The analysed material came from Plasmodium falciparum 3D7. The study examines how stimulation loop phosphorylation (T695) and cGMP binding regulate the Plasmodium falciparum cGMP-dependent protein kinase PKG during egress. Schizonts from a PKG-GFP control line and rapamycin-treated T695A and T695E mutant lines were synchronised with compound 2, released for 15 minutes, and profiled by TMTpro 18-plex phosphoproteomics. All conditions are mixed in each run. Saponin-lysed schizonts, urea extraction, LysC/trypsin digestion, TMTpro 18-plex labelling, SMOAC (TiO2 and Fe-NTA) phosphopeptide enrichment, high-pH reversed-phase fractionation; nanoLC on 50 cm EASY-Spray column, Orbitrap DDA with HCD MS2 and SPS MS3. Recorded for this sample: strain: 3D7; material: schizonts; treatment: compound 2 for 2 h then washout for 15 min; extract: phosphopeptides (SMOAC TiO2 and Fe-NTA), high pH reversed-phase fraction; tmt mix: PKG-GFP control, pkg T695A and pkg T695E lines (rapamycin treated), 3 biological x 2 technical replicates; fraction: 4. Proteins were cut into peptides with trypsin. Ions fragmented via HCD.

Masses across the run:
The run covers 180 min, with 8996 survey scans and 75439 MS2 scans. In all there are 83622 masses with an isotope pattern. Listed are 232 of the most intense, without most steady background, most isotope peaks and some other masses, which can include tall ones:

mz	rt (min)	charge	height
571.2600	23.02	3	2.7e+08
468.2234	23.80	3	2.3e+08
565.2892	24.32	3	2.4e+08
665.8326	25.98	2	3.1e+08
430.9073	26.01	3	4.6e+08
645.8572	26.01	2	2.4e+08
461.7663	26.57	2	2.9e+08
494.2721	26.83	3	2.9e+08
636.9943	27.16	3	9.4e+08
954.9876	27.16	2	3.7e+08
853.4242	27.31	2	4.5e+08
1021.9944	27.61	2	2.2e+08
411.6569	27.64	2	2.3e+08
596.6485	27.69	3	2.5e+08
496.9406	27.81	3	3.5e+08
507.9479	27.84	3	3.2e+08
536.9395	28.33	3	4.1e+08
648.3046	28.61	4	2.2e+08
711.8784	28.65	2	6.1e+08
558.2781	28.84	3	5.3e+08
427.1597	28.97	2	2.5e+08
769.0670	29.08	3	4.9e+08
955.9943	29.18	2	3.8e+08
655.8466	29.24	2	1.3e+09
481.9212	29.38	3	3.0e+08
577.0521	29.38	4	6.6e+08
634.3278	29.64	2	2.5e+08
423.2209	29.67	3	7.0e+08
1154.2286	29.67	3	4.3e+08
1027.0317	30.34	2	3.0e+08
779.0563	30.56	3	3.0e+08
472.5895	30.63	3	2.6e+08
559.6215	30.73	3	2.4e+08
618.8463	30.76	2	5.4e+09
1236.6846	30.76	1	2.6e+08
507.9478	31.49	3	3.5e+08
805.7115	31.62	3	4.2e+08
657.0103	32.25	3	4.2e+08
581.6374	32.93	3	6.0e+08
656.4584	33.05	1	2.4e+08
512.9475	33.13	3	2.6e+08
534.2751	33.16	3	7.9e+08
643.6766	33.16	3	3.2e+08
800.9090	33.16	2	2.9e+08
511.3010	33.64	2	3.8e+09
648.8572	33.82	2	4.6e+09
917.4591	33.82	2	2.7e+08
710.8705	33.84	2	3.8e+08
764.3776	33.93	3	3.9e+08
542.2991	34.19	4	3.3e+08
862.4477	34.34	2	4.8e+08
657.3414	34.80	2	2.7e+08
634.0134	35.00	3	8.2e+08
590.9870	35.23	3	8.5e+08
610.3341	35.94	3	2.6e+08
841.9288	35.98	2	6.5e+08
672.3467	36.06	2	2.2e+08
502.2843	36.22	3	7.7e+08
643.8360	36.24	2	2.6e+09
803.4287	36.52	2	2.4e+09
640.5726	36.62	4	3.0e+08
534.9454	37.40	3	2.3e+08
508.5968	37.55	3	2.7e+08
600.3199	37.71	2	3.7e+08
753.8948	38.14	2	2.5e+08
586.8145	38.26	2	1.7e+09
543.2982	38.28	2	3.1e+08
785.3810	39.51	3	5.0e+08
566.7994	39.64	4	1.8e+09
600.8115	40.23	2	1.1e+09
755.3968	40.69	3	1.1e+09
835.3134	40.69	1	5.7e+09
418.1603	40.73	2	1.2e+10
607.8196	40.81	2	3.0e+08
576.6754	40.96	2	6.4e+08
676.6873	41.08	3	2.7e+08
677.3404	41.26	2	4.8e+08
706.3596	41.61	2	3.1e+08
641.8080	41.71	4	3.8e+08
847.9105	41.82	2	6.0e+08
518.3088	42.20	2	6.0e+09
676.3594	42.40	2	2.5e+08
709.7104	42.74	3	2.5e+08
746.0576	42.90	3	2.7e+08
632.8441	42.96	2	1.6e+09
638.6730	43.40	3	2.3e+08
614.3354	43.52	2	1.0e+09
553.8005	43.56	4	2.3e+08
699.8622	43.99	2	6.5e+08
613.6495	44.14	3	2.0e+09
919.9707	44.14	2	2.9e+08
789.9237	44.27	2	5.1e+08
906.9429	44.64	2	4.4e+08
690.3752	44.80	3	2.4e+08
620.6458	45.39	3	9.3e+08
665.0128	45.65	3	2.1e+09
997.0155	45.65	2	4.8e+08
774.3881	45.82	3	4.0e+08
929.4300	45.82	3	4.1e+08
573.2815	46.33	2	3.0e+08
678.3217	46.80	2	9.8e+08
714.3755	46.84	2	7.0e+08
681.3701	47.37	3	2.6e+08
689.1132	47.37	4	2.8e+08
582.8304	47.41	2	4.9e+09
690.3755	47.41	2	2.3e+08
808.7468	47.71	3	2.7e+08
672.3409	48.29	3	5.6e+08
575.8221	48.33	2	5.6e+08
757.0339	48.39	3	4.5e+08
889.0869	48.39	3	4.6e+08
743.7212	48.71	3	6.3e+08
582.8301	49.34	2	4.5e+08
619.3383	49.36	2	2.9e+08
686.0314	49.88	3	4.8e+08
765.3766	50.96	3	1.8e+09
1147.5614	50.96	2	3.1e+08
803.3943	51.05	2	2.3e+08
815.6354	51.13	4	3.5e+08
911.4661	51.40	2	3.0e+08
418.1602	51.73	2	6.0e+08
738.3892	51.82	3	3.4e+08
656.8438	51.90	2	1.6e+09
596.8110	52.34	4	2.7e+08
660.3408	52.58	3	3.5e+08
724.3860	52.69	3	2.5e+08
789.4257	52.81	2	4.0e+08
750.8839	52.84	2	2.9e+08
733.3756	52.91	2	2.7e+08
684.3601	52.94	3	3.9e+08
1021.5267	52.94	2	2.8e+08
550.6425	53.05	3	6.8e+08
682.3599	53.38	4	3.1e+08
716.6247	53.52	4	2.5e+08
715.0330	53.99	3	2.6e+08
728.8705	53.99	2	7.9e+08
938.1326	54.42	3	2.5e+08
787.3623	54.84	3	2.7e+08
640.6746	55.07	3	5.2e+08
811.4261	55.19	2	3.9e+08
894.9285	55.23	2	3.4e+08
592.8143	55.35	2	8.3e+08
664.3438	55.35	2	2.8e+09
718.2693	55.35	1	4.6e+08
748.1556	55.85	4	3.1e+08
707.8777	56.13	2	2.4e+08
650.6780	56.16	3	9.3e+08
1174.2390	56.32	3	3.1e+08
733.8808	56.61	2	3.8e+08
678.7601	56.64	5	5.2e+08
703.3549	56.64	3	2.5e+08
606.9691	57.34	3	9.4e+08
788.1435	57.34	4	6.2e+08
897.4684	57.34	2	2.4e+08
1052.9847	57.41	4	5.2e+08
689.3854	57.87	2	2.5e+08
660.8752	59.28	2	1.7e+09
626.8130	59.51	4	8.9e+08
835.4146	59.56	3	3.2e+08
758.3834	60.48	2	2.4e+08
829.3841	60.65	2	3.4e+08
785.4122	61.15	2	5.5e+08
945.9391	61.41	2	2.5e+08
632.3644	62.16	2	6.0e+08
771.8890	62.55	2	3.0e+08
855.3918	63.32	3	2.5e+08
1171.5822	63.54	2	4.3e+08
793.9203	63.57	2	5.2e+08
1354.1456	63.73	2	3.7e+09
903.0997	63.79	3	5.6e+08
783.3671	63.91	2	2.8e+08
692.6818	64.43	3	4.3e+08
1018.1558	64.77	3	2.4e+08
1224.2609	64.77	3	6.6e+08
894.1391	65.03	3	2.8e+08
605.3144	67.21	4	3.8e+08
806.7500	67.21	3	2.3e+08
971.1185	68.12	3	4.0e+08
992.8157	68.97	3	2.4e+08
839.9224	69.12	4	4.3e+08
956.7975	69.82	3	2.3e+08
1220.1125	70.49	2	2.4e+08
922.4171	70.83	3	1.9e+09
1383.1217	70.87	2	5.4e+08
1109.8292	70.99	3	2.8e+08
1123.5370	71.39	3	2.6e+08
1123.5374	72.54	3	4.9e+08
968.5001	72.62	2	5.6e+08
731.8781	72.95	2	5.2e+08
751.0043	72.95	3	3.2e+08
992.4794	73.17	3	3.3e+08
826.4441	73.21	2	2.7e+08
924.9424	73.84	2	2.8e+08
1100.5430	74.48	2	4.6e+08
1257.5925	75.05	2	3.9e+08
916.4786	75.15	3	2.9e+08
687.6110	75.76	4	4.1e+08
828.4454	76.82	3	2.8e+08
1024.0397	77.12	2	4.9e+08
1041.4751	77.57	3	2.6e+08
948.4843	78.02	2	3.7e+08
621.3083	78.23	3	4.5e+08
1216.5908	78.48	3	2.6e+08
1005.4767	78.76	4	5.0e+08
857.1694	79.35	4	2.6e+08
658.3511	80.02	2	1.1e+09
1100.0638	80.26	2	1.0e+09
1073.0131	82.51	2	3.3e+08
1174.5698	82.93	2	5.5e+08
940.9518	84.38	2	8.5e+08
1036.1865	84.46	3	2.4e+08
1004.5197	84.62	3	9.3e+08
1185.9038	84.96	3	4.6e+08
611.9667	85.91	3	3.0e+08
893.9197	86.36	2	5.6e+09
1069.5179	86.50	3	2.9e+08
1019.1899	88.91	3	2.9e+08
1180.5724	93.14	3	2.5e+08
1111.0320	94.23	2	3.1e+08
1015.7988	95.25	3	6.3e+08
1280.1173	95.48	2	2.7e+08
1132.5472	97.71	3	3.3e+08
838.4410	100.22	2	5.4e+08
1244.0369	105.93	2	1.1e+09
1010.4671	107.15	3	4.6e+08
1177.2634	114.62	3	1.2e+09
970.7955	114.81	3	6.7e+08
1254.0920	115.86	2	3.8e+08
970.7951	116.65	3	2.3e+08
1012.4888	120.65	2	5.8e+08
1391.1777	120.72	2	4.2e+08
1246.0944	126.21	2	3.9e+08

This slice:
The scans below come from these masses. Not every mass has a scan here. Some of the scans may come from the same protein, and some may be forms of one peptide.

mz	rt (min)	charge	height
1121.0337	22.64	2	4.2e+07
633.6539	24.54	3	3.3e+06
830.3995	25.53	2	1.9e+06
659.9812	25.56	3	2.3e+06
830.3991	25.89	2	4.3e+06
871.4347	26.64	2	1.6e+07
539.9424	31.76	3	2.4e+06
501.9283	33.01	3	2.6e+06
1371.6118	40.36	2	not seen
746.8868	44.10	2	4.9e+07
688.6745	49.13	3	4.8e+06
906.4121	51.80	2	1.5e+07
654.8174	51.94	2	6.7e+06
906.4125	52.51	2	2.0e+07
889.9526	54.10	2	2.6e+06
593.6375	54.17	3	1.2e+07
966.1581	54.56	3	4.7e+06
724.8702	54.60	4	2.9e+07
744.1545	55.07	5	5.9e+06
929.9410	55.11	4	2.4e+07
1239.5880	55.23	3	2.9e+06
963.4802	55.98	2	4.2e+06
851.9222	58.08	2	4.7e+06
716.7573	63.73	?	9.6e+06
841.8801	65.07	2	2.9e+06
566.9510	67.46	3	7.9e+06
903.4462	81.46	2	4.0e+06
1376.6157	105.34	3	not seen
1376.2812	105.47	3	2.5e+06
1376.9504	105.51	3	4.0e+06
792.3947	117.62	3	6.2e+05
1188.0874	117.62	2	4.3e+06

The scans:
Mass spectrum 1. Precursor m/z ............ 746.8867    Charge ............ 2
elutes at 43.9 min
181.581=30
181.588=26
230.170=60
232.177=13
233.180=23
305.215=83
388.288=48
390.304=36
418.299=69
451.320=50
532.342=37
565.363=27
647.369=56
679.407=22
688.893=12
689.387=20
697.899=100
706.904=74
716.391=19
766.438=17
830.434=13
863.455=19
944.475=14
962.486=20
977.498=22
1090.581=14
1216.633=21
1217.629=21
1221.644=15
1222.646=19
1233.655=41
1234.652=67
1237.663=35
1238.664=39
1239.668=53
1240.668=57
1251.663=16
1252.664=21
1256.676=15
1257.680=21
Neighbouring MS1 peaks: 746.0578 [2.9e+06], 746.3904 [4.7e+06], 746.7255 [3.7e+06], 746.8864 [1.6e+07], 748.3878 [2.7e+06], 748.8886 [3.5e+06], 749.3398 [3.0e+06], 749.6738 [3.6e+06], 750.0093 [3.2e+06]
Candidate peptides:
1. (tmtpro)-LNDS(ph)NNK(tmtpro) | 98%
Peak identities:
tag ion: 305.215
a1: 390.304
b1: 418.299
y1: 451.320
b2: 532.342
y2: 565.363
b3: 647.369
y3: 679.407
prec-H3PO4^2: 697.899
b4-H3PO4: 716.391
b5-H3PO4: 830.434
y5-H3PO4: 863.455
b6-H3PO4: 944.475
y6-H3PO4: 977.498

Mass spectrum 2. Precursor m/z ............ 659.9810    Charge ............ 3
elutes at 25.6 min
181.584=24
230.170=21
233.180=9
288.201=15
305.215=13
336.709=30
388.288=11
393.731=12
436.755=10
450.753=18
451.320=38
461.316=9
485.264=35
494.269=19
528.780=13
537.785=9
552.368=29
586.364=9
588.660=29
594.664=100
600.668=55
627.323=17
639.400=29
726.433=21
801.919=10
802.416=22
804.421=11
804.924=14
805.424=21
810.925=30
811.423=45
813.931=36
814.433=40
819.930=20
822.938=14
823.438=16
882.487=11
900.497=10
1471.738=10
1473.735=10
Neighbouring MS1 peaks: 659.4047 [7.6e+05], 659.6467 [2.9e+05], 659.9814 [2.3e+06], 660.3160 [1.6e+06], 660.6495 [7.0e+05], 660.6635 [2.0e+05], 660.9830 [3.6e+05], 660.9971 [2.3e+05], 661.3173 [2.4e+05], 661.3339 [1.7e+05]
Candidate peptides:
1. (tmtpro)-RAAS(ph)NNSS(ph)SSTK(tmtpro) | 65%
2. (tmtpro)-RAAS(ph)NNSSS(ph)STK(tmtpro) | 30%
Localization is not certain.
Peak identities (best match):
tag ion: 305.215
b4-H3PO4^2: 336.709
b5-H3PO4^2: 393.731
b6-H3PO4^2: 450.753
y1: 451.320
b1: 461.316
b7-H3PO4^2: 494.269
y2: 552.368
b3-NH3: 586.364
prec-H3PO4^3: 627.323
y3: 639.400
y4: 726.433
y6-H3PO4: 882.487
b6-H3PO4: 900.497

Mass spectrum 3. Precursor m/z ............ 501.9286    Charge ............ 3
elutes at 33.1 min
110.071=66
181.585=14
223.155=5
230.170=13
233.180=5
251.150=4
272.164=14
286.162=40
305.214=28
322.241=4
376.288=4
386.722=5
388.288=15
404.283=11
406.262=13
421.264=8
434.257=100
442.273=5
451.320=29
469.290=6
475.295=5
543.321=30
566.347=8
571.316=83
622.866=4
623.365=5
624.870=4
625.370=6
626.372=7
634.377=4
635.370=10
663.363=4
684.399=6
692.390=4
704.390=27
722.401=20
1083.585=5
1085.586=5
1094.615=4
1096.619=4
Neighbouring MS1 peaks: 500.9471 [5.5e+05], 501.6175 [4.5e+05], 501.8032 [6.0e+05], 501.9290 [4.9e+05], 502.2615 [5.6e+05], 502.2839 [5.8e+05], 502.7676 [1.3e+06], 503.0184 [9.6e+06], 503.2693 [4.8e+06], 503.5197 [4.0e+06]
Candidate peptides:
1. (tmtpro)-EHISS(ph)DK(tmtpro) | 65%
2. (tmtpro)-EHIS(ph)SDK(tmtpro) | 20%
Localization is not certain.
Peak identities (best match):
immonium H: 110.071
int. HI-CO: 223.155
int. HI: 251.150
b2^2: 286.162
tag ion: 305.214
a1: 406.262
b1: 434.257
y1: 451.320
a2: 543.321
y2: 566.347
b2: 571.316
y3-H3PO4: 635.370
b3: 684.399
y4-H3PO4: 722.401

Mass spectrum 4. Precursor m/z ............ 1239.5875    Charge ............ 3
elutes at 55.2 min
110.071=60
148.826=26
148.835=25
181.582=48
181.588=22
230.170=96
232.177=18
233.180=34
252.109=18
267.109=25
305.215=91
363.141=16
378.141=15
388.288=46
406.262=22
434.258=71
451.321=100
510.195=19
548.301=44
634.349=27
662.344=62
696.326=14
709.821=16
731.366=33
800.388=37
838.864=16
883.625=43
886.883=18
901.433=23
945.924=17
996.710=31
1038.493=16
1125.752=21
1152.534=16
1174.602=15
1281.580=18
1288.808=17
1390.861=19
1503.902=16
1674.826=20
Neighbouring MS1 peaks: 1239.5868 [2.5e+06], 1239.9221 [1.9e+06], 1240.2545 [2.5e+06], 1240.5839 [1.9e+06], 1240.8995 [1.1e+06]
Candidate peptides:
1. (tmtpro)-ENNS(ph)S(ph)THNEHEENVQNTYELK(tmtpro)K(tmtpro) | 35%
2. (tmtpro)-ENNS(ph)ST(ph)HNEHEENVQNTYELK(tmtpro)K(tmtpro) | 25%
3. (tmtpro)-ENNSS(ph)T(ph)HNEHEENVQNTYELK(tmtpro)K(tmtpro) | 25%
4. other | 15%
Localization is not certain.
Peak identities (best match):
immonium H: 110.071
int. HN: 252.109
int. EH: 267.109
tag ion: 305.215
a1: 406.262
b1: 434.258
y1: 451.321
int. NEHE: 510.195
b2: 548.301
a3: 634.349
b3: 662.344
b4-H3PO4: 731.366
y2: 883.625
y3: 996.710
y4: 1125.752
y5: 1288.808
y7: 1503.902

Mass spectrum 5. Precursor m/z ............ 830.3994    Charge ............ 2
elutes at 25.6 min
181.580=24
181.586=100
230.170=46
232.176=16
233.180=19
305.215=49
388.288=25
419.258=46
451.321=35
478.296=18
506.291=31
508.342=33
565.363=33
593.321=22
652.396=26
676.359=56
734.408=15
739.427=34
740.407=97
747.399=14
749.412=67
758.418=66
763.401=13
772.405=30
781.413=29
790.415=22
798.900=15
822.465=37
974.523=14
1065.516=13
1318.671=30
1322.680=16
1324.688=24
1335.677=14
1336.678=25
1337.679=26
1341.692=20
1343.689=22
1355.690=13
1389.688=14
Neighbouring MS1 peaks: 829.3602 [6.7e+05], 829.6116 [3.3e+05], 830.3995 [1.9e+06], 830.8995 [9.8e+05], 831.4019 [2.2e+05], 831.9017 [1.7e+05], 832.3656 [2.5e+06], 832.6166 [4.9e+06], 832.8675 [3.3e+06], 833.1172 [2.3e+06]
Candidate peptides:
1. (tmtpro)-NSST(ph)M(ox)SSGGK(tmtpro) | 90%
2. (tmtpro)-NSS(ph)TM(ox)SSGGK(tmtpro) | 5%
Localization is not certain.
Peak identities (best match):
tag ion: 305.215
b1: 419.258
y1: 451.321
a2: 478.296
b2: 506.291
y2: 508.342
y3: 565.363
b3: 593.321
y4: 652.396
b4-H3PO4: 676.359
y5: 739.427
prec-H3PO4^2: 781.413
y6-CH4SO: 822.465

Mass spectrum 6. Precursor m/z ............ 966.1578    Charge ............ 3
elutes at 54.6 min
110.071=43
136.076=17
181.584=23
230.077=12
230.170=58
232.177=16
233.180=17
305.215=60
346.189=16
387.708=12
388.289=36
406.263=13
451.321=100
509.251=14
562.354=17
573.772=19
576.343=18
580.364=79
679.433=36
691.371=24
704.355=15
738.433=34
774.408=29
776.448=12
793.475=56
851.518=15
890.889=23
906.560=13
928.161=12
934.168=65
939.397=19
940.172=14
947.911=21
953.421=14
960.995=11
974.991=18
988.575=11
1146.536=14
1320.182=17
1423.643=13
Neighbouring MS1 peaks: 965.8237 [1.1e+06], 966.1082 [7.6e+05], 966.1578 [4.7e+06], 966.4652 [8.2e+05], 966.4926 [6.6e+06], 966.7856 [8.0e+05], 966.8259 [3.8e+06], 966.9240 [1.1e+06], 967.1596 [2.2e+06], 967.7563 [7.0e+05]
Candidate peptides:
1. (tmtpro)-TC(cam)EEEINK(tmtpro)S(ph)EHIGTEK(tmtpro) | 90%
Peak identities:
immonium H: 110.071
tag ion: 305.215
b1: 406.263
y1: 451.321
y2-H2O: 562.354
y2: 580.364
y4: 738.433
y5: 851.518
b5: 953.421
y6: 988.575

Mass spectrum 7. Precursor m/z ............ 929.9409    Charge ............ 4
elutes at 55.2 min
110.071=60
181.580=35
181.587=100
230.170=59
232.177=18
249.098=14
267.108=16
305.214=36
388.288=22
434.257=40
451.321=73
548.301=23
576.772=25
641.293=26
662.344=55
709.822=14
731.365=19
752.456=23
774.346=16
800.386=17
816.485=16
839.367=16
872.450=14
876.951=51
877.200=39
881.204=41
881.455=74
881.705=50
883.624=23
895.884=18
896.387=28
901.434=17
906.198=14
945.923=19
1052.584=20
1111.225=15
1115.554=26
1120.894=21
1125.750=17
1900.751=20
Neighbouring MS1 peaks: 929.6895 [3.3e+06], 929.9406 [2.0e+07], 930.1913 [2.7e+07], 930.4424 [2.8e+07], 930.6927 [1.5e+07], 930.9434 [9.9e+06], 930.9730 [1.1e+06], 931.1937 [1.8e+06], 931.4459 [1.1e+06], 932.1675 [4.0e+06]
Candidate peptides:
1. (tmtpro)-ENNS(ph)S(ph)THNEHEENVQNTYELK(tmtpro)K(tmtpro) | 45%
2. (tmtpro)-ENNS(ph)ST(ph)HNEHEENVQNTYELK(tmtpro)K(tmtpro) | 25%
3. (tmtpro)-ENNSS(ph)T(ph)HNEHEENVQNTYELK(tmtpro)K(tmtpro) | 20%
Localization is not certain.
Peak identities (best match):
immonium H: 110.071
tag ion: 305.214
b1: 434.257
y1: 451.321
b2: 548.301
b3: 662.344
b4-H3PO4: 731.365
y7^2: 752.456
y8^2: 816.485
y2: 883.624
y4: 1125.750

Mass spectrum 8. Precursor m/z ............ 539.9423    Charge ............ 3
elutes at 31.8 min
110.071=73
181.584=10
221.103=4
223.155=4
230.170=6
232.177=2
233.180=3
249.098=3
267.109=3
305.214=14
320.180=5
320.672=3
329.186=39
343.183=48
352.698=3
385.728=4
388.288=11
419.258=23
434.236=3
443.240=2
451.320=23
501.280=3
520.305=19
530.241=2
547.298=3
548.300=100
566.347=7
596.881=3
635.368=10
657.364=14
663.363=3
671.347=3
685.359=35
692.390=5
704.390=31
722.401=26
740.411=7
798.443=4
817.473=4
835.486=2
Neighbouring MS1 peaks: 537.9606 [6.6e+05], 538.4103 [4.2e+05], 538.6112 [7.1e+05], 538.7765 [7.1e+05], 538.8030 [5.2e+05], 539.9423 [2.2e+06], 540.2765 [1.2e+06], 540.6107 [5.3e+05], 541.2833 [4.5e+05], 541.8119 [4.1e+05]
Candidate peptides:
1. (tmtpro)-NEHISS(ph)DK(tmtpro) | 70%
2. (tmtpro)-NEHIS(ph)SDK(tmtpro) | 30%
Localization is not certain.
Peak identities (best match):
immonium H: 110.071
int. EH-H2O: 249.098
int. EH: 267.109
tag ion: 305.214
b3^2: 343.183
b1: 419.258
b5-H2O^2: 434.236
b5^2: 443.240
y1: 451.320
a2: 520.305
b2: 548.300
y2: 566.347
y3-H3PO4: 635.368
a3: 657.364
b3: 685.359
y4-H3PO4: 722.401
b4: 798.443
y5-H3PO4: 835.486

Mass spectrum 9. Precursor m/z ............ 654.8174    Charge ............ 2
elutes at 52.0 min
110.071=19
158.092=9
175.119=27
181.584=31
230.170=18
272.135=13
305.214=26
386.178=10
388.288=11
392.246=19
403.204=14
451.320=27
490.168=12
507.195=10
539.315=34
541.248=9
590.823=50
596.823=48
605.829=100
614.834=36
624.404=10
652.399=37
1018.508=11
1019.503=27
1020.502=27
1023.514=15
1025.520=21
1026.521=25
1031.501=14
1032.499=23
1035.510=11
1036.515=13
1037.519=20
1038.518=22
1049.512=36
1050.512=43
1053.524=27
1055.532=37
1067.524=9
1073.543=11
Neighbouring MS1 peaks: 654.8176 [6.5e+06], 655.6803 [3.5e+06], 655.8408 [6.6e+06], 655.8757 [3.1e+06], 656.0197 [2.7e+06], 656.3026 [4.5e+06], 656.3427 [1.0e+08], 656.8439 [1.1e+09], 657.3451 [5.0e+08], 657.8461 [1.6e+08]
Candidate peptides:
1. (tmtpro)-SFISS(ph)NNR | 85%
2. (tmtpro)-SFIS(ph)SNNR | 15%
Localization is not certain.
Peak identities (best match):
y1-NH3: 158.092
y1: 175.119
y2-NH3: 272.135
tag ion: 305.214
y3-NH3: 386.178
b1: 392.246
y3: 403.204
b2: 539.315
prec-H3PO4^2: 605.829
a3: 624.404
b3: 652.399

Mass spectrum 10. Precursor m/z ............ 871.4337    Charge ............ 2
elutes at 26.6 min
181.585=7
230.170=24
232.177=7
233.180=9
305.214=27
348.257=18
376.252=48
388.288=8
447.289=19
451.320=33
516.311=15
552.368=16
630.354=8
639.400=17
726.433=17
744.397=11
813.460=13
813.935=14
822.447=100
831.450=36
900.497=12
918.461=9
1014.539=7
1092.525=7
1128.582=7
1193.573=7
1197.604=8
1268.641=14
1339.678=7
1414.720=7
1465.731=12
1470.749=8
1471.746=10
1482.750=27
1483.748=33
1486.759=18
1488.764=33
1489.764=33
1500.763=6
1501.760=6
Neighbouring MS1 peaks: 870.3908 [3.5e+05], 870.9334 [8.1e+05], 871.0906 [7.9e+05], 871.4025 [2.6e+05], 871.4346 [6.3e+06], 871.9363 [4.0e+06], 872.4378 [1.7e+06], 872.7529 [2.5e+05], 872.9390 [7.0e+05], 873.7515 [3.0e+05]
Candidate peptides:
1. (tmtpro)-AAS(ph)NNSSSSTK(tmtpro) | 99%
Peak identities:
tag ion: 305.214
a1: 348.257
b1: 376.252
b2: 447.289
y1: 451.320
b3-H3PO4: 516.311
y2: 552.368
b4-H3PO4: 630.354
y3: 639.400
y4: 726.433
b5-H3PO4: 744.397
y5: 813.460
prec-H3PO4^2: 822.447
y6: 900.497
b7-H3PO4: 918.461
y7: 1014.539
b9-H3PO4: 1092.525
y8: 1128.582
b10-H3PO4: 1193.573
y9-H3PO4: 1197.604
y10-H3PO4: 1268.641

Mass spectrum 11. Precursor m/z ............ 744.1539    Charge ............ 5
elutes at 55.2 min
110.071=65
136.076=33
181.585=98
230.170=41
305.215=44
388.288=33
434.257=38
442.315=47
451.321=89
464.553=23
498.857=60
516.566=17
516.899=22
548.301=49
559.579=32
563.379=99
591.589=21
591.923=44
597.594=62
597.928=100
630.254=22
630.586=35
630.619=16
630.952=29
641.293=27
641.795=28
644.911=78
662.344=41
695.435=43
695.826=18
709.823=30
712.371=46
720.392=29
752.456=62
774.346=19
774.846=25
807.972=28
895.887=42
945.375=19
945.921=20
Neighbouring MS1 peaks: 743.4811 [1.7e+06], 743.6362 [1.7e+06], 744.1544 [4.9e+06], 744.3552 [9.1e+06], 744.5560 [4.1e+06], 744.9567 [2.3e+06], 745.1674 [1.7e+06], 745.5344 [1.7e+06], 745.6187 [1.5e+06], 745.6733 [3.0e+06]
Candidate peptides:
1. (tmtpro)-ENNS(ph)S(ph)THNEHEENVQNTYELK(tmtpro)K(tmtpro) | 55%
2. (tmtpro)-ENNS(ph)ST(ph)HNEHEENVQNTYELK(tmtpro)K(tmtpro) | 20%
3. (tmtpro)-ENNSS(ph)T(ph)HNEHEENVQNTYELK(tmtpro)K(tmtpro) | 10%
Localization is not certain.
Peak identities (best match):
immonium H: 110.071
immonium Y: 136.076
tag ion: 305.215
b1: 434.257
y2^2: 442.315
y1: 451.321
y3^2: 498.857
b2: 548.301
y4^2: 563.379
y5^2: 644.911
b3: 662.344
y6^2: 695.435
y7^2: 752.456
y8-NH3^2: 807.972
b20^3: 945.375

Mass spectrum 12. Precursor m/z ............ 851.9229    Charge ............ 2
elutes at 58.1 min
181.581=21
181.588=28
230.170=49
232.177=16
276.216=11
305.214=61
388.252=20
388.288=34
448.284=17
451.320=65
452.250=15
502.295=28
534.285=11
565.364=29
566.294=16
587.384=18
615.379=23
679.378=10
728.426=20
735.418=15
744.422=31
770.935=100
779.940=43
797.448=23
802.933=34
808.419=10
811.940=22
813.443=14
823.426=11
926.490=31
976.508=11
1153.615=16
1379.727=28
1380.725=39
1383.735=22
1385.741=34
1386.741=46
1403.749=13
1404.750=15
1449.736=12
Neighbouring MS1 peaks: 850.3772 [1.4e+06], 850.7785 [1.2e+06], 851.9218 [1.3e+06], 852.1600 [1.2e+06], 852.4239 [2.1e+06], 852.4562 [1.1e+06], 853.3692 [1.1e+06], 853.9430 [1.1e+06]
Candidate peptides:
1. (tmtpro)-M(ox)NIES(ph)YNK(tmtpro) | 99%
Peak identities:
tag ion: 305.214
y1: 451.320
b1: 452.250
b2-CH4SO: 502.295
y2: 565.364
b2: 566.294
b3-CH4SO: 615.379
b3: 679.378
y3: 728.426
b4-CH4SO: 744.422
y4-H3PO4: 797.448
prec-H3PO4^2: 802.933
b4: 808.419
y5-H3PO4: 926.490
y7-H3PO4: 1153.615

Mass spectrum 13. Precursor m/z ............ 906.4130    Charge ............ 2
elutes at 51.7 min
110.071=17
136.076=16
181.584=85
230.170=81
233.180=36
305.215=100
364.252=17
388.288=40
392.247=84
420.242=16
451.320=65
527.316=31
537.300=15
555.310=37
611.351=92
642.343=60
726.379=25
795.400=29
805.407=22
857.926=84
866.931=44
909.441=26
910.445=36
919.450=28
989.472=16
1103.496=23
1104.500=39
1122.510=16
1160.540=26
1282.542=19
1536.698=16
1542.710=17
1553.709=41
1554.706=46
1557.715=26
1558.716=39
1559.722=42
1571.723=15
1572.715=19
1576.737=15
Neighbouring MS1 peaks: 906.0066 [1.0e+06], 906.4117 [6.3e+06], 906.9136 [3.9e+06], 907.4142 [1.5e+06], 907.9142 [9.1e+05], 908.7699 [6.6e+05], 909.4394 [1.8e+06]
Candidate peptides:
1. (tmtpro)-SYSYNS(ph)DC(cam)K(tmtpro) | 99%
Peak identities:
immonium Y: 136.076
tag ion: 305.215
a1: 364.252
b1: 392.247
y1: 451.320
a2: 527.316
b2-H2O: 537.300
b2: 555.310
y2: 611.351
b3: 642.343
y3: 726.379
y4-H3PO4: 795.400
b4: 805.407
y5-H3PO4: 909.441
b5: 919.450
b7-H3PO4: 1103.496

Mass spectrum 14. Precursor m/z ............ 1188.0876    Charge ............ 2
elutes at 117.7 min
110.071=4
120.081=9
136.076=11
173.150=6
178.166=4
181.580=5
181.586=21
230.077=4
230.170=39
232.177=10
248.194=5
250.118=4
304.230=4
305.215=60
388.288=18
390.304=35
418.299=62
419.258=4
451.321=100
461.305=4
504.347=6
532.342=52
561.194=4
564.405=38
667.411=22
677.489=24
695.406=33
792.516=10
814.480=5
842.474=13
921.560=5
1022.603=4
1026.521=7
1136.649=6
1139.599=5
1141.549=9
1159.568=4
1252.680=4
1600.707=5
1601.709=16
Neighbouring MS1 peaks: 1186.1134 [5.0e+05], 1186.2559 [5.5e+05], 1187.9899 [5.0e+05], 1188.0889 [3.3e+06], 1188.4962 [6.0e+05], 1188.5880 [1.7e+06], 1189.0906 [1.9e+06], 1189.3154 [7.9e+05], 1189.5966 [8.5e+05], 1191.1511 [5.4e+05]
Candidate peptides:
1. (tmtpro)-INYFS(ph)DDNTEDIIK(tmtpro) | 99%
Peak identities:
immonium F: 120.081
immonium Y: 136.076
int. DN: 230.077
tag ion: 305.215
a1: 390.304
b1: 418.299
y1: 451.321
a2: 504.347
b2: 532.342
y2: 564.405
a3: 667.411
y3: 677.489
b3: 695.406
y4: 792.516
a4: 814.480
b4: 842.474
y5: 921.560
y6: 1022.603
b6-H3PO4: 1026.521
y7: 1136.649
b7-H3PO4: 1141.549
b11-H3PO4: 1600.707

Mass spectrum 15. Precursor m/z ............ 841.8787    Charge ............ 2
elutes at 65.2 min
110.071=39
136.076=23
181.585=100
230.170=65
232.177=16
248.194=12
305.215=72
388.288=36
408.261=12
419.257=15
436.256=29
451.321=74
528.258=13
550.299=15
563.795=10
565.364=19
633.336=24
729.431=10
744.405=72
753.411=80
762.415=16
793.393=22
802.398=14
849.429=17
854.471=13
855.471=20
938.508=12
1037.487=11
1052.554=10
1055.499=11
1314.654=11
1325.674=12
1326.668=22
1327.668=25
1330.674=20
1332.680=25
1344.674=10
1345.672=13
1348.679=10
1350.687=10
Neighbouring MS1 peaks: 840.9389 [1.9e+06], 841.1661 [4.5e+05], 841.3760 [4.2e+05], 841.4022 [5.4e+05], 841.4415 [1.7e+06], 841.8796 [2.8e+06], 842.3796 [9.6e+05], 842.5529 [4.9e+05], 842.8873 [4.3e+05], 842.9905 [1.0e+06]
Candidate peptides:
1. (tmtpro)-MNT(ph)GS(ph)YNK(tmtpro) | 95%
Peak identities:
immonium Y: 136.076
tag ion: 305.215
a1: 408.261
b1: 436.256
y1: 451.321
b2: 550.299
y2: 565.364
b3-H3PO4: 633.336
y5-H3PO4: 854.471

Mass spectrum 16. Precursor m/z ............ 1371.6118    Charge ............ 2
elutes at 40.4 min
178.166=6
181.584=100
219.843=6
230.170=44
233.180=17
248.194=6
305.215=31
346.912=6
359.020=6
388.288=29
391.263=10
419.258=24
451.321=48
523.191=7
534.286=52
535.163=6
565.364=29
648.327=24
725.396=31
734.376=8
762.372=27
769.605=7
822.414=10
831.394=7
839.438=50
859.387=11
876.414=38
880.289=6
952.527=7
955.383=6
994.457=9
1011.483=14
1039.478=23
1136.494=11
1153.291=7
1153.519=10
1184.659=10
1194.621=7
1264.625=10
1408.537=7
Candidate peptides:
1. (tmtpro)-NDNNNYNNS(ph)NQNINC(cam)NK(tmtpro) | 99%
Peak identities:
tag ion: 305.215
a1: 391.263
b1: 419.258
y1: 451.321
b2: 534.286
y2: 565.364
b3: 648.327
y3: 725.396
a4: 734.376
b4: 762.372
y4-NH3: 822.414
y4: 839.438
b5-NH3: 859.387
b5: 876.414
y5: 952.527
a6: 1011.483
b6: 1039.478
b7-NH3: 1136.494
b7: 1153.519
y7: 1194.621

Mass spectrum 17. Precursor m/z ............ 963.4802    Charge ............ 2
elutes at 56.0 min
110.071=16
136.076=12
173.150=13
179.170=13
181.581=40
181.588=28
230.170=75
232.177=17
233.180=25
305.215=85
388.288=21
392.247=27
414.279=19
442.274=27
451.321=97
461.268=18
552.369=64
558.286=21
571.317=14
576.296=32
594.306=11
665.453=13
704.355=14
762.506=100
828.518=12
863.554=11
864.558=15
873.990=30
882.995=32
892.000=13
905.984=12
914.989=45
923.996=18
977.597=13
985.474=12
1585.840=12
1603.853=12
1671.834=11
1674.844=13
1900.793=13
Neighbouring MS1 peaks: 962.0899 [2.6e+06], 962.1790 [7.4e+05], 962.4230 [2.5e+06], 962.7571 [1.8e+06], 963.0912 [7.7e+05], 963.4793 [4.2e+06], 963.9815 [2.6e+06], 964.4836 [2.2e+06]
Candidate peptides:
1. (tmtpro)-SS(ph)DQM(ox)NTPLTK(tmtpro) | 98%
Peak identities:
tag ion: 305.215
b1: 392.247
y1: 451.321
b2-H3PO4: 461.268
y2: 552.369
b3-H3PO4: 576.296
y3: 665.453
b4-H3PO4: 704.355
y4: 762.506
y5: 863.554
y6: 977.597

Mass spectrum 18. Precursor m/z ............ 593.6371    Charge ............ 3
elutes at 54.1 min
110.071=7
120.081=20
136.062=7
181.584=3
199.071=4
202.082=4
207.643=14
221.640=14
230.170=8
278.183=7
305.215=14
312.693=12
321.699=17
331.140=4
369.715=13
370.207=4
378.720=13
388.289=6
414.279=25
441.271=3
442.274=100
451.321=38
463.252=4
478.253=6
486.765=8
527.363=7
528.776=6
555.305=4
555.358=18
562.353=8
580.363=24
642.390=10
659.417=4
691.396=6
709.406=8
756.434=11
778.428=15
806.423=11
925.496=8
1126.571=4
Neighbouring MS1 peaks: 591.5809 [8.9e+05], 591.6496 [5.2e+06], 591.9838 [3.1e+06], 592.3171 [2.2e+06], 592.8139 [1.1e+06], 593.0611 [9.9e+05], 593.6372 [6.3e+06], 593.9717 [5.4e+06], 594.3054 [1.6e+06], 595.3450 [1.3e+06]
Candidate peptides:
1. (tmtpro)-HISNFS(ph)EEK(tmtpro) | 99%
Peak identities:
immonium H: 110.071
immonium F: 120.081
int. SN: 202.082
b1^2: 221.640
b2^2: 278.183
tag ion: 305.215
b3-H2O^2: 312.693
b3^2: 321.699
b4-H2O^2: 369.715
b4-NH3^2: 370.207
b4^2: 378.720
a1: 414.279
b1: 442.274
y1: 451.321
y5-H3PO4^2: 463.252
b6-H3PO4^2: 486.765
a2: 527.363
b2: 555.358
y2-H2O: 562.353
y2: 580.363
b3: 642.390
y3-H2O: 691.396
y3: 709.406
b4: 756.434
y4-H3PO4: 778.428
y5-H3PO4: 925.496
y7-H3PO4: 1126.571

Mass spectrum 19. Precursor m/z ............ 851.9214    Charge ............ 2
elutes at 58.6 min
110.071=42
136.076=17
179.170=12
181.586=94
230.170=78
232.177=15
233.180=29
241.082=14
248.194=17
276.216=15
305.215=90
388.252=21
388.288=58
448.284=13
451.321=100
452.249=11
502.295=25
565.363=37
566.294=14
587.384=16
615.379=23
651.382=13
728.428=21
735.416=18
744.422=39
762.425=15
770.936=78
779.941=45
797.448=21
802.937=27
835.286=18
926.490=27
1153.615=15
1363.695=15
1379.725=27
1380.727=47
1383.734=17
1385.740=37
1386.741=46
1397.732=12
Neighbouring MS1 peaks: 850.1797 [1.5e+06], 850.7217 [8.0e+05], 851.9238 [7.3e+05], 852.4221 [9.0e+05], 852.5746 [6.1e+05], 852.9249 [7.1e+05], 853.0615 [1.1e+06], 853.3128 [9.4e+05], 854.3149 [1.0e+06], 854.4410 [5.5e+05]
The same precursor as scan 12. Recurring here: scan 12's b1, b2, y1, y2 and y3.
Candidate peptides:
1. (tmtpro)-M(ox)NIES(ph)YNK(tmtpro) | 99%
Peak identities:
immonium Y: 136.076
tag ion: 305.215
y1: 451.321
b1: 452.249
b2-CH4SO: 502.295
y2: 565.363
b2: 566.294
b3-CH4SO: 615.379
a3: 651.382
y3: 728.428
b4-CH4SO: 744.422
y4-H3PO4: 797.448
prec-H3PO4^2: 802.937
y5-H3PO4: 926.490
y7-H3PO4: 1153.615

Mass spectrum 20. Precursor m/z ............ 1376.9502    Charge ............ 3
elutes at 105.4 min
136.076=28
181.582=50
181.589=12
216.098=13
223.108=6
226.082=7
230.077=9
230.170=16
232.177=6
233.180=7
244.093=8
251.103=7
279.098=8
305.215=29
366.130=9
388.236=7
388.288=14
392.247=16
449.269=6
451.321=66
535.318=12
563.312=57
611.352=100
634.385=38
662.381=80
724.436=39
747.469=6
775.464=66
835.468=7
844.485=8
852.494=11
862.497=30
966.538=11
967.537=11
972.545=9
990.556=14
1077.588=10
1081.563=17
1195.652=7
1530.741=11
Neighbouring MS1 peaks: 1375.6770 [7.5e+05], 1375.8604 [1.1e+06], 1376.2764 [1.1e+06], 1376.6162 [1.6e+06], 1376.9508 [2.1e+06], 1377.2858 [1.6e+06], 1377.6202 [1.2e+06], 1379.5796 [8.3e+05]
Candidate peptides:
1. (tmtpro)-SGNVLSQSS(ph)SYDYITNSDGNDNDDIDNQIC(cam)K(tmtpro) as its M+2 isotope | 30%
2. (tmtpro)-SGNVLSQSSS(ph)YDYITNSDGNDNDDIDNQIC(cam)K(tmtpro) as its M+2 isotope | 25%
3. (tmtpro)-SGNVLSQSSSYDYITNS(ph)DGNDNDDIDNQIC(cam)K(tmtpro) as its M+2 isotope | 10%
4. (tmtpro)-SGNVLSQSSSYDYIT(ph)NSDGNDNDDIDNQIC(cam)K(tmtpro) as its M+2 isotope | 5%
5. other | 30%
Localization is not certain.
Peak identities (best match):
immonium Y: 136.076
int. SQ: 216.098
int. SY-CO: 223.108
int. ND: 230.077
int. SY: 251.103
int. YD: 279.098
tag ion: 305.215
int. SYD: 366.130
b1: 392.247
b2: 449.269
y1: 451.321
a3: 535.318
b3: 563.312
y2: 611.352
a4: 634.385
b4: 662.381
y3: 724.436
a5: 747.469
b5: 775.464
y4-NH3: 835.468
b6-H2O: 844.485
y4: 852.494
b6: 862.497
y5: 966.538
y5 iso1: 967.537
b7-H2O: 972.545
b7: 990.556
b8: 1077.588
y6: 1081.563

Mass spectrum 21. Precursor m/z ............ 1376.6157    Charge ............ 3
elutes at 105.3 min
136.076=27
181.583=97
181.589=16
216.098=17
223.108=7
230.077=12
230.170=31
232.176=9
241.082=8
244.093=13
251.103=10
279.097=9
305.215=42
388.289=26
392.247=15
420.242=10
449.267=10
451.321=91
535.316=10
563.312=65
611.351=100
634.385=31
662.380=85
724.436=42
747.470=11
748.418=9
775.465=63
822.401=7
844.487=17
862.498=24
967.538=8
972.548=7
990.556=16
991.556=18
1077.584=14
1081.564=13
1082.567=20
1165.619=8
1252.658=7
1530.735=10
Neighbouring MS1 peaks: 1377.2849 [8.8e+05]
Candidate peptides:
1. (tmtpro)-SGNVLSQSS(ph)SYDYITNSDGNDNDDIDNQIC(cam)K(tmtpro) as its M+1 isotope | 30%
2. (tmtpro)-SGNVLSQSSS(ph)YDYITNSDGNDNDDIDNQIC(cam)K(tmtpro) as its M+1 isotope | 25%
3. (tmtpro)-SGNVLSQSSSYDYITNS(ph)DGNDNDDIDNQIC(cam)K(tmtpro) as its M+1 isotope | 15%
4. (tmtpro)-SGNVLSQSSSYDYIT(ph)NSDGNDNDDIDNQIC(cam)K(tmtpro) as its M+1 isotope | 5%
5. other | 25%
Localization is not certain.
Peak identities (best match):
immonium Y: 136.076
int. SQ: 216.098
int. SY-CO: 223.108
int. ND: 230.077
int. SY: 251.103
int. YD: 279.097
tag ion: 305.215
b1: 392.247
b2: 449.267
y1: 451.321
a3: 535.316
b3: 563.312
y2: 611.351
a4: 634.385
b4: 662.380
y3: 724.436
a5: 747.470
b5: 775.465
b6-H2O: 844.487
b6: 862.498
b7-H2O: 972.548
b7: 990.556
b7 iso1: 991.556
b8: 1077.584
y6: 1081.564
y6 iso1: 1082.567

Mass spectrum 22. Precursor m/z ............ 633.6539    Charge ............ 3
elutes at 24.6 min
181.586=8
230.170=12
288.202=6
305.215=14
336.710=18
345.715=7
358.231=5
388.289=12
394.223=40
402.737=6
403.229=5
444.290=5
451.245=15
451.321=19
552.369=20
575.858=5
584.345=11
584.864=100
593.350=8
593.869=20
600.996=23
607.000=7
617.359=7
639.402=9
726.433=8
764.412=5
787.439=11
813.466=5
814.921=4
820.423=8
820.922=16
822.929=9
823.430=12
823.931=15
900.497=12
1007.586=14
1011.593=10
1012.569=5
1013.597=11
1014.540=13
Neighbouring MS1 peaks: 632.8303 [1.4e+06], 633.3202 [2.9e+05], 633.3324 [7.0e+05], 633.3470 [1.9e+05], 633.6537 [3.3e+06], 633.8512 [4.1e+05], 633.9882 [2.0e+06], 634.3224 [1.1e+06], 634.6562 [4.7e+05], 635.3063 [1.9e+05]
Compared with scan 10, this peptide measures about 157.09 Da heavier. Shared peaks include scan 10's y1, y2, y3, y4 and y5.
Candidate peptides:
1. (tmtpro)-RAASN(deam)NS(ph)SSSTK(tmtpro) | 60%
2. (tmtpro)-RAASNN(deam)S(ph)SSSTK(tmtpro) | 25%
3. other | 15%
Peak identities (best match):
tag ion: 305.215
b4-H2O^2: 336.710
b4^2: 345.715
b5-H2O^2: 394.223
b5^2: 403.229
b6-H2O^2: 451.245
y1: 451.321
y2: 552.369
prec-H3PO4^3: 600.996
y3: 639.402
y4: 726.433
b5-H2O: 787.439
y5: 813.466

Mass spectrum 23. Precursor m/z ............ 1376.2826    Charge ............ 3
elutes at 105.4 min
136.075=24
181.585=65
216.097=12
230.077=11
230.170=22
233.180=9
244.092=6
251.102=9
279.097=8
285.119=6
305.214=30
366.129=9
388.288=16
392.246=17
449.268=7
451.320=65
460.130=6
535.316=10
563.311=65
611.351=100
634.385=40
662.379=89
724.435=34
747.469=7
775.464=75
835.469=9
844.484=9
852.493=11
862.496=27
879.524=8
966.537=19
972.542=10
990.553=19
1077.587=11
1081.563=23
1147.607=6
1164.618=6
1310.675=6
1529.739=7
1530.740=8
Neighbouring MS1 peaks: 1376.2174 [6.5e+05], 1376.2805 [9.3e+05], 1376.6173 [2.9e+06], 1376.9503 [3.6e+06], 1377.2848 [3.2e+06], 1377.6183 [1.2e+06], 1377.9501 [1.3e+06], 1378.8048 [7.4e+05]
Candidate peptides:
1. (tmtpro)-SGNVLSQSSSYDYITNS(ph)DGNDNDDIDNQIC(cam)K(tmtpro) | 50%
2. (tmtpro)-SGNVLSQSSSYDYIT(ph)NSDGNDNDDIDNQIC(cam)K(tmtpro) | 25%
3. (tmtpro)-SGNVLSQSSSYDY(ph)ITNSDGNDNDDIDNQIC(cam)K(tmtpro) | 10%
4. (tmtpro)-SGNVLSQSSS(ph)YDYITNSDGNDNDDIDNQIC(cam)K(tmtpro) | 5%
Localization is not certain.
Peak identities (best match):
immonium Y: 136.075
int. SQ: 216.097
int. ND: 230.077
int. SY: 251.102
int. YD: 279.097
tag ion: 305.214
int. SYD: 366.129
b1: 392.246
b2: 449.268
y1: 451.320
int. DNDD: 460.130
a3: 535.316
b3: 563.311
y2: 611.351
a4: 634.385
b4: 662.379
y3: 724.435
a5: 747.469
b5: 775.464
y4-NH3: 835.469
b6-H2O: 844.484
y4: 852.493
b6: 862.496
y5: 966.537
b7-H2O: 972.542
b7: 990.553
b8: 1077.587
y6: 1081.563
b9: 1164.618
b12: 1529.739
b12 iso1: 1530.740

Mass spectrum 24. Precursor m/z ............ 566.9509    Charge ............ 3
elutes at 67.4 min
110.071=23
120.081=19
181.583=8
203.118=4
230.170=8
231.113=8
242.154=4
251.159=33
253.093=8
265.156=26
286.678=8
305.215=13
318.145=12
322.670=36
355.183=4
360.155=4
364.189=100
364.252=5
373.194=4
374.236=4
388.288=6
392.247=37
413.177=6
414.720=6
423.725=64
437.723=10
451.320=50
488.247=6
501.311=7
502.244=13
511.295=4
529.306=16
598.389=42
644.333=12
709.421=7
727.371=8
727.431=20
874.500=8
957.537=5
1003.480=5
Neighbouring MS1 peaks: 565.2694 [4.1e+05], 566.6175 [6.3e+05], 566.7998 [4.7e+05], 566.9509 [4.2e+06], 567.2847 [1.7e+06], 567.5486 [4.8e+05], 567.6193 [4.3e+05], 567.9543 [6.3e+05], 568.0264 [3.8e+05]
Candidate peptides:
1. (tmtpro)-SHDT(ph)FEFK(tmtpro) | 99%
Peak identities:
immonium H: 110.071
immonium F: 120.081
int. HD: 253.093
b2^2: 265.156
tag ion: 305.215
b3^2: 322.670
b4-H3PO4^2: 364.189
a1: 364.252
b1: 392.247
b4^2: 413.177
b5-H3PO4^2: 437.723
y1: 451.320
a2: 501.311
b6-H3PO4^2: 502.244
b2-H2O: 511.295
b2: 529.306
y2: 598.389
b3: 644.333
y3-H2O: 709.421
b4-H3PO4: 727.371
y3: 727.431
y4: 874.500
y5-H3PO4: 957.537
b6-H3PO4: 1003.480

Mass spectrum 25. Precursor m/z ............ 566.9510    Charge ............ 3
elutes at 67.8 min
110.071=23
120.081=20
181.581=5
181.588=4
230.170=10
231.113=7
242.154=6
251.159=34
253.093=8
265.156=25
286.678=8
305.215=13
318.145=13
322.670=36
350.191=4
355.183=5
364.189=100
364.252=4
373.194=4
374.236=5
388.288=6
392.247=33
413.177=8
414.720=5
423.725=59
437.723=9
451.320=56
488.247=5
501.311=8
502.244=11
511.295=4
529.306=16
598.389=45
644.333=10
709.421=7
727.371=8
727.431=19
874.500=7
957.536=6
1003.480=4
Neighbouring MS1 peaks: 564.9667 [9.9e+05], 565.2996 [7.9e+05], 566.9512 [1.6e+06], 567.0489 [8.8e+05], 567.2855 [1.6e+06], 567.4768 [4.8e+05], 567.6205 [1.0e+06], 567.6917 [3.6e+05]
The same precursor as scan 24 and at about the same time. Recurring here: scan 24's b2^2, b3, b3^2, b4^2, y1, y2, y3 and y4.
Candidate peptides:
1. (tmtpro)-SHDT(ph)FEFK(tmtpro) | 99%
Peak identities:
immonium H: 110.071
immonium F: 120.081
int. HD: 253.093
b2^2: 265.156
tag ion: 305.215
b3^2: 322.670
b4-H3PO4^2: 364.189
a1: 364.252
b1: 392.247
b4^2: 413.177
b5-H3PO4^2: 437.723
y1: 451.320
a2: 501.311
b6-H3PO4^2: 502.244
b2-H2O: 511.295
b2: 529.306
y2: 598.389
b3: 644.333
y3-H2O: 709.421
b4-H3PO4: 727.371
y3: 727.431
y4: 874.500
y5-H3PO4: 957.536
b6-H3PO4: 1003.480

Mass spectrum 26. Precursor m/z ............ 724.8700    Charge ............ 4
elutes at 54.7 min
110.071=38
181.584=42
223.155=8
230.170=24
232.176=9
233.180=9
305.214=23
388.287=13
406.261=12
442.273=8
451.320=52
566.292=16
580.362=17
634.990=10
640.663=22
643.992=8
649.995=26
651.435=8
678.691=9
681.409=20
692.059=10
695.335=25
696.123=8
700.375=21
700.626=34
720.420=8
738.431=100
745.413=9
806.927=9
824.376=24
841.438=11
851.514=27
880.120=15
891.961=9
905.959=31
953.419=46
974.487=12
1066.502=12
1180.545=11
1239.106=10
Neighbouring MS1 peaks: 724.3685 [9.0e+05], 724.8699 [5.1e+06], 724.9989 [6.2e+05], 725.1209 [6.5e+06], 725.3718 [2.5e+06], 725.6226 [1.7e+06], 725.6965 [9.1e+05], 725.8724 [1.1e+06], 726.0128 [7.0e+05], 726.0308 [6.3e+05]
The same neutral mass as scan 6, in a different charge state and at about the same time. Recurring here: that scan's b1, b5, y1, y2, y4 and y5.
Candidate peptides:
1. (tmtpro)-TC(cam)EEEINK(tmtpro)S(ph)EHIGTEK(tmtpro) | 99%
Peak identities:
immonium H: 110.071
tag ion: 305.214
b1: 406.261
y1: 451.320
b2: 566.292
y2: 580.362
y3: 681.409
b3: 695.335
prec-H3PO4^4: 700.375
prec-H3PO4^4 iso1: 700.626
y4-H2O: 720.420
y4: 738.431
b8^2: 806.927
b4: 824.376
b9-H3PO4^2: 841.438
y5: 851.514
b10-H3PO4^2: 905.959
b5: 953.419
b11-H3PO4^2: 974.487
b6: 1066.502
b7: 1180.545

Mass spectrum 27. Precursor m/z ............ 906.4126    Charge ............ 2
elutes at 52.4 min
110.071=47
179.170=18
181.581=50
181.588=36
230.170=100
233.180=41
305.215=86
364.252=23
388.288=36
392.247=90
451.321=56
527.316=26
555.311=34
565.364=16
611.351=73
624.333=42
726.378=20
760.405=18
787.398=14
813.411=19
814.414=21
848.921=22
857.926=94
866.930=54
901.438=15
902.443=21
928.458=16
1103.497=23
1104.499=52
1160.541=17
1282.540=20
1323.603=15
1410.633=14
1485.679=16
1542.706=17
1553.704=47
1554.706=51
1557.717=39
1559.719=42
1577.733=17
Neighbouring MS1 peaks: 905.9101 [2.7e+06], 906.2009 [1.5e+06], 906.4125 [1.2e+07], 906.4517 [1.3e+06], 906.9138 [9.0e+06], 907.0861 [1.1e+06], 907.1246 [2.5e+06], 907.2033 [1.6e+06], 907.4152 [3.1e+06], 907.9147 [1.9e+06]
The same precursor as scan 13. A modification may sit on another residue here, which would move the fragments between the two sites. Recurring here: scan 13's b1, b2, y1, y2 and y3.
Candidate peptides:
1. (tmtpro)-SYS(ph)YNSDC(cam)K(tmtpro) | 99%
Peak identities:
tag ion: 305.215
a1: 364.252
b1: 392.247
y1: 451.321
a2: 527.316
b2: 555.311
y2: 611.351
b3-H3PO4: 624.333
y3: 726.378
b4-H3PO4: 787.398
y4: 813.411
b5-H3PO4: 901.438
b7-H3PO4: 1103.497

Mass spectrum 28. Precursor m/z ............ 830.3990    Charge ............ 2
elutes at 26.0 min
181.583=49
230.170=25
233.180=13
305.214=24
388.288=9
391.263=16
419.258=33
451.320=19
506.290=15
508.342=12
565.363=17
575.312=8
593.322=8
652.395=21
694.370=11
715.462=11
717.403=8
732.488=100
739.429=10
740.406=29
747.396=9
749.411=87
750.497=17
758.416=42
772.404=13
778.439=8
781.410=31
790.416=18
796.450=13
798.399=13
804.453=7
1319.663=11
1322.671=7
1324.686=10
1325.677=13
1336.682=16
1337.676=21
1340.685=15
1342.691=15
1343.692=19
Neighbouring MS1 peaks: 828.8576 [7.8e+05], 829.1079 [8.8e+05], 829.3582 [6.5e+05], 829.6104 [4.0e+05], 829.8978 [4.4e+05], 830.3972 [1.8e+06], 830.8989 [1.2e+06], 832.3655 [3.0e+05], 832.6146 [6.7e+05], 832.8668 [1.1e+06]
The same precursor as scan 5 and at about the same time. A modification may sit on another residue here, which would move the fragments between the two sites. Shared peaks include that scan's b1, b2, b3, y1, y2, y3 and y4.
Candidate peptides:
1. (tmtpro)-NSSTM(ox)S(ph)SGGK(tmtpro) | 55%
2. (tmtpro)-NSST(ph)M(ox)SSGGK(tmtpro) | 35%
3. (tmtpro)-NSS(ph)TM(ox)SSGGK(tmtpro) | 5%
Localization is not certain.
Peak identities (best match):
tag ion: 305.214
a1: 391.263
b1: 419.258
y1: 451.320
b2: 506.290
y2: 508.342
y3: 565.363
b3-H2O: 575.312
b3: 593.322
y4: 652.395
b4: 694.370
prec-H3PO4^2: 781.410
prec-CH4SO^2: 798.399

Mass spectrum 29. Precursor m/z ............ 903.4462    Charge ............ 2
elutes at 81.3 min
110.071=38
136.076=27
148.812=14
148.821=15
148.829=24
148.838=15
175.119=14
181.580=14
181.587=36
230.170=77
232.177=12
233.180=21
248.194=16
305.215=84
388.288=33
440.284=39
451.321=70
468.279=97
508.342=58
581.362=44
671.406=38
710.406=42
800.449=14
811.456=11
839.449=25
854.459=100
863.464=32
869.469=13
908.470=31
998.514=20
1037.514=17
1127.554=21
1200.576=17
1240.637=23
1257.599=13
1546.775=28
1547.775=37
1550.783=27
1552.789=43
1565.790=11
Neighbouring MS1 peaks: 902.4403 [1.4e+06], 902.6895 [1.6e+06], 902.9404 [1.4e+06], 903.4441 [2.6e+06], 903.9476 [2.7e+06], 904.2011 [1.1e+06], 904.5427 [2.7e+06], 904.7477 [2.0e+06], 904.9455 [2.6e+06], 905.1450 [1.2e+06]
Candidate peptides:
1. (tmtpro)-YLEES(ph)EYGK(tmtpro) | 99%
Peak identities:
immonium Y: 136.076
tag ion: 305.215
a1: 440.284
y1: 451.321
b1: 468.279
y2: 508.342
b2: 581.362
y3: 671.406
b3: 710.406
y4: 800.449
a4: 811.456
b4: 839.449
prec-H3PO4^2: 854.459
y5-H3PO4: 869.469
b5-H3PO4: 908.470
y6-H3PO4: 998.514
b6-H3PO4: 1037.514
y7-H3PO4: 1127.554
b7-H3PO4: 1200.576
y8-H3PO4: 1240.637
b8-H3PO4: 1257.599

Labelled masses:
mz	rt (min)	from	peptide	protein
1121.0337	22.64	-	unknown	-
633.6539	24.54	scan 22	(tmtpro)-RAASN(deam)NS(ph)SSSTK(tmtpro) (uncertain)	Trafficking protein particle complex subunit 8, putative (Q8I451), if the peptide is right
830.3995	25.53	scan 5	(tmtpro)-NSST(ph)M(ox)SSGGK(tmtpro) (site uncertain)	Uncharacterized protein (C0H577)
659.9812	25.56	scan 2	(tmtpro)-RAAS(ph)NNSS(ph)SSTK(tmtpro) (site uncertain)	Trafficking protein particle complex subunit 8, putative (Q8I451)
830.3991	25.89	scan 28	(tmtpro)-NSSTM(ox)S(ph)SGGK(tmtpro) (site uncertain)	Uncharacterized protein (C0H577)
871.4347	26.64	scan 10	(tmtpro)-AAS(ph)NNSSSSTK(tmtpro)	Trafficking protein particle complex subunit 8, putative (Q8I451)
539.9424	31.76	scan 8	(tmtpro)-NEHISS(ph)DK(tmtpro) (site uncertain)	Uncharacterized protein (C0H577)
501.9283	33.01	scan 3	(tmtpro)-EHISS(ph)DK(tmtpro) (site uncertain)	Uncharacterized protein (C0H577)
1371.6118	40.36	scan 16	(tmtpro)-NDNNNYNNS(ph)NQNINC(cam)NK(tmtpro)	Uncharacterized protein (C0H577)
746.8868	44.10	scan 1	(tmtpro)-LNDS(ph)NNK(tmtpro)	Uncharacterized protein (C0H577)
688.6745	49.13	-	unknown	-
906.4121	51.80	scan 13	(tmtpro)-SYSYNS(ph)DC(cam)K(tmtpro)	Uncharacterized protein (C0H577)
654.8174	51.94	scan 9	(tmtpro)-SFISS(ph)NNR (site uncertain)	Trafficking protein particle complex subunit 8, putative (Q8I451)
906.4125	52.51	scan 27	(tmtpro)-SYS(ph)YNSDC(cam)K(tmtpro)	Uncharacterized protein (C0H577)
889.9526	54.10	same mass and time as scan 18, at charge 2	(tmtpro)-HISNFS(ph)EEK(tmtpro)	Uncharacterized protein (C0H577)
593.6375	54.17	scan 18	(tmtpro)-HISNFS(ph)EEK(tmtpro)	Uncharacterized protein (C0H577)
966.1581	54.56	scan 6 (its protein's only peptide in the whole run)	(tmtpro)-TC(cam)EEEINK(tmtpro)S(ph)EHIGTEK(tmtpro)	DnaJ protein, putative (Q8IHZ6) (rests on one peptide)
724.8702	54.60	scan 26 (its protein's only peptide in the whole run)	(tmtpro)-TC(cam)EEEINK(tmtpro)S(ph)EHIGTEK(tmtpro)	DnaJ protein, putative (Q8IHZ6) (rests on one peptide)
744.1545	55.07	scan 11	(tmtpro)-ENNS(ph)S(ph)THNEHEENVQNTYELK(tmtpro)K(tmtpro) (site uncertain)	Uncharacterized protein (C0H577)
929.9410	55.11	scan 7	(tmtpro)-ENNS(ph)S(ph)THNEHEENVQNTYELK(tmtpro)K(tmtpro) (site uncertain)	Uncharacterized protein (C0H577)
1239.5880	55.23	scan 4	(tmtpro)-ENNS(ph)S(ph)THNEHEENVQNTYELK(tmtpro)K(tmtpro) (site uncertain)	Uncharacterized protein (C0H577)
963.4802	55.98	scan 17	(tmtpro)-SS(ph)DQM(ox)NTPLTK(tmtpro)	Uncharacterized protein (C0H577)
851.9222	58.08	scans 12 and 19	(tmtpro)-M(ox)NIES(ph)YNK(tmtpro)	Uncharacterized protein (C0H577)
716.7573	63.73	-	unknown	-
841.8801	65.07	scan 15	(tmtpro)-MNT(ph)GS(ph)YNK(tmtpro)	Uncharacterized protein (C0H577)
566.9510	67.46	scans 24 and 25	(tmtpro)-SHDT(ph)FEFK(tmtpro)	Uncharacterized protein (C0H577)
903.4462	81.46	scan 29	(tmtpro)-YLEES(ph)EYGK(tmtpro)	Uncharacterized protein (C0H577)
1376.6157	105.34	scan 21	(tmtpro)-SGNVLSQSS(ph)SYDYITNSDGNDNDDIDNQIC(cam)K(tmtpro) as its M+1 isotope (only a guess)	Trafficking protein particle complex subunit 8, putative (Q8I451), if the peptide is right
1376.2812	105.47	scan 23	(tmtpro)-SGNVLSQSSSYDYITNS(ph)DGNDNDDIDNQIC(cam)K(tmtpro) (site uncertain)	Trafficking protein particle complex subunit 8, putative (Q8I451)
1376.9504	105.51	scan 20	(tmtpro)-SGNVLSQSS(ph)SYDYITNSDGNDNDDIDNQIC(cam)K(tmtpro) as its M+2 isotope (only a guess)	Trafficking protein particle complex subunit 8, putative (Q8I451), if the peptide is right
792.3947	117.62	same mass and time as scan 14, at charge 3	(tmtpro)-INYFS(ph)DDNTEDIIK(tmtpro)	Trafficking protein particle complex subunit 8, putative (Q8I451)
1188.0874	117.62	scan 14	(tmtpro)-INYFS(ph)DDNTEDIIK(tmtpro)	Trafficking protein particle complex subunit 8, putative (Q8I451)

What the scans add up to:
- Scans 1, 3, 4, 5, 7, 8, 11, 12, 13, 15, 16, 17, 18, 19, 24, 25, 27, 28 and 29: 13 peptides of Uncharacterized protein (PF3D7_0930800, C0H577). These scans cover residues 503-513, 538-568, 727-734, 795-802, 1398-1406, 1782-1805, 2488-2503, 3503-3511 and 3519-3528 of its 4568 residues.
- Scans 2, 9, 10, 14 and 23: 5 peptides of Trafficking protein particle complex subunit 8, putative (PF3D7_0505100, Q8I451). These scans cover residues 213-243, 819-830, 1383-1396 and 2499-2506 of its 2754 residues. Scans 20, 21 and 22 may belong here too.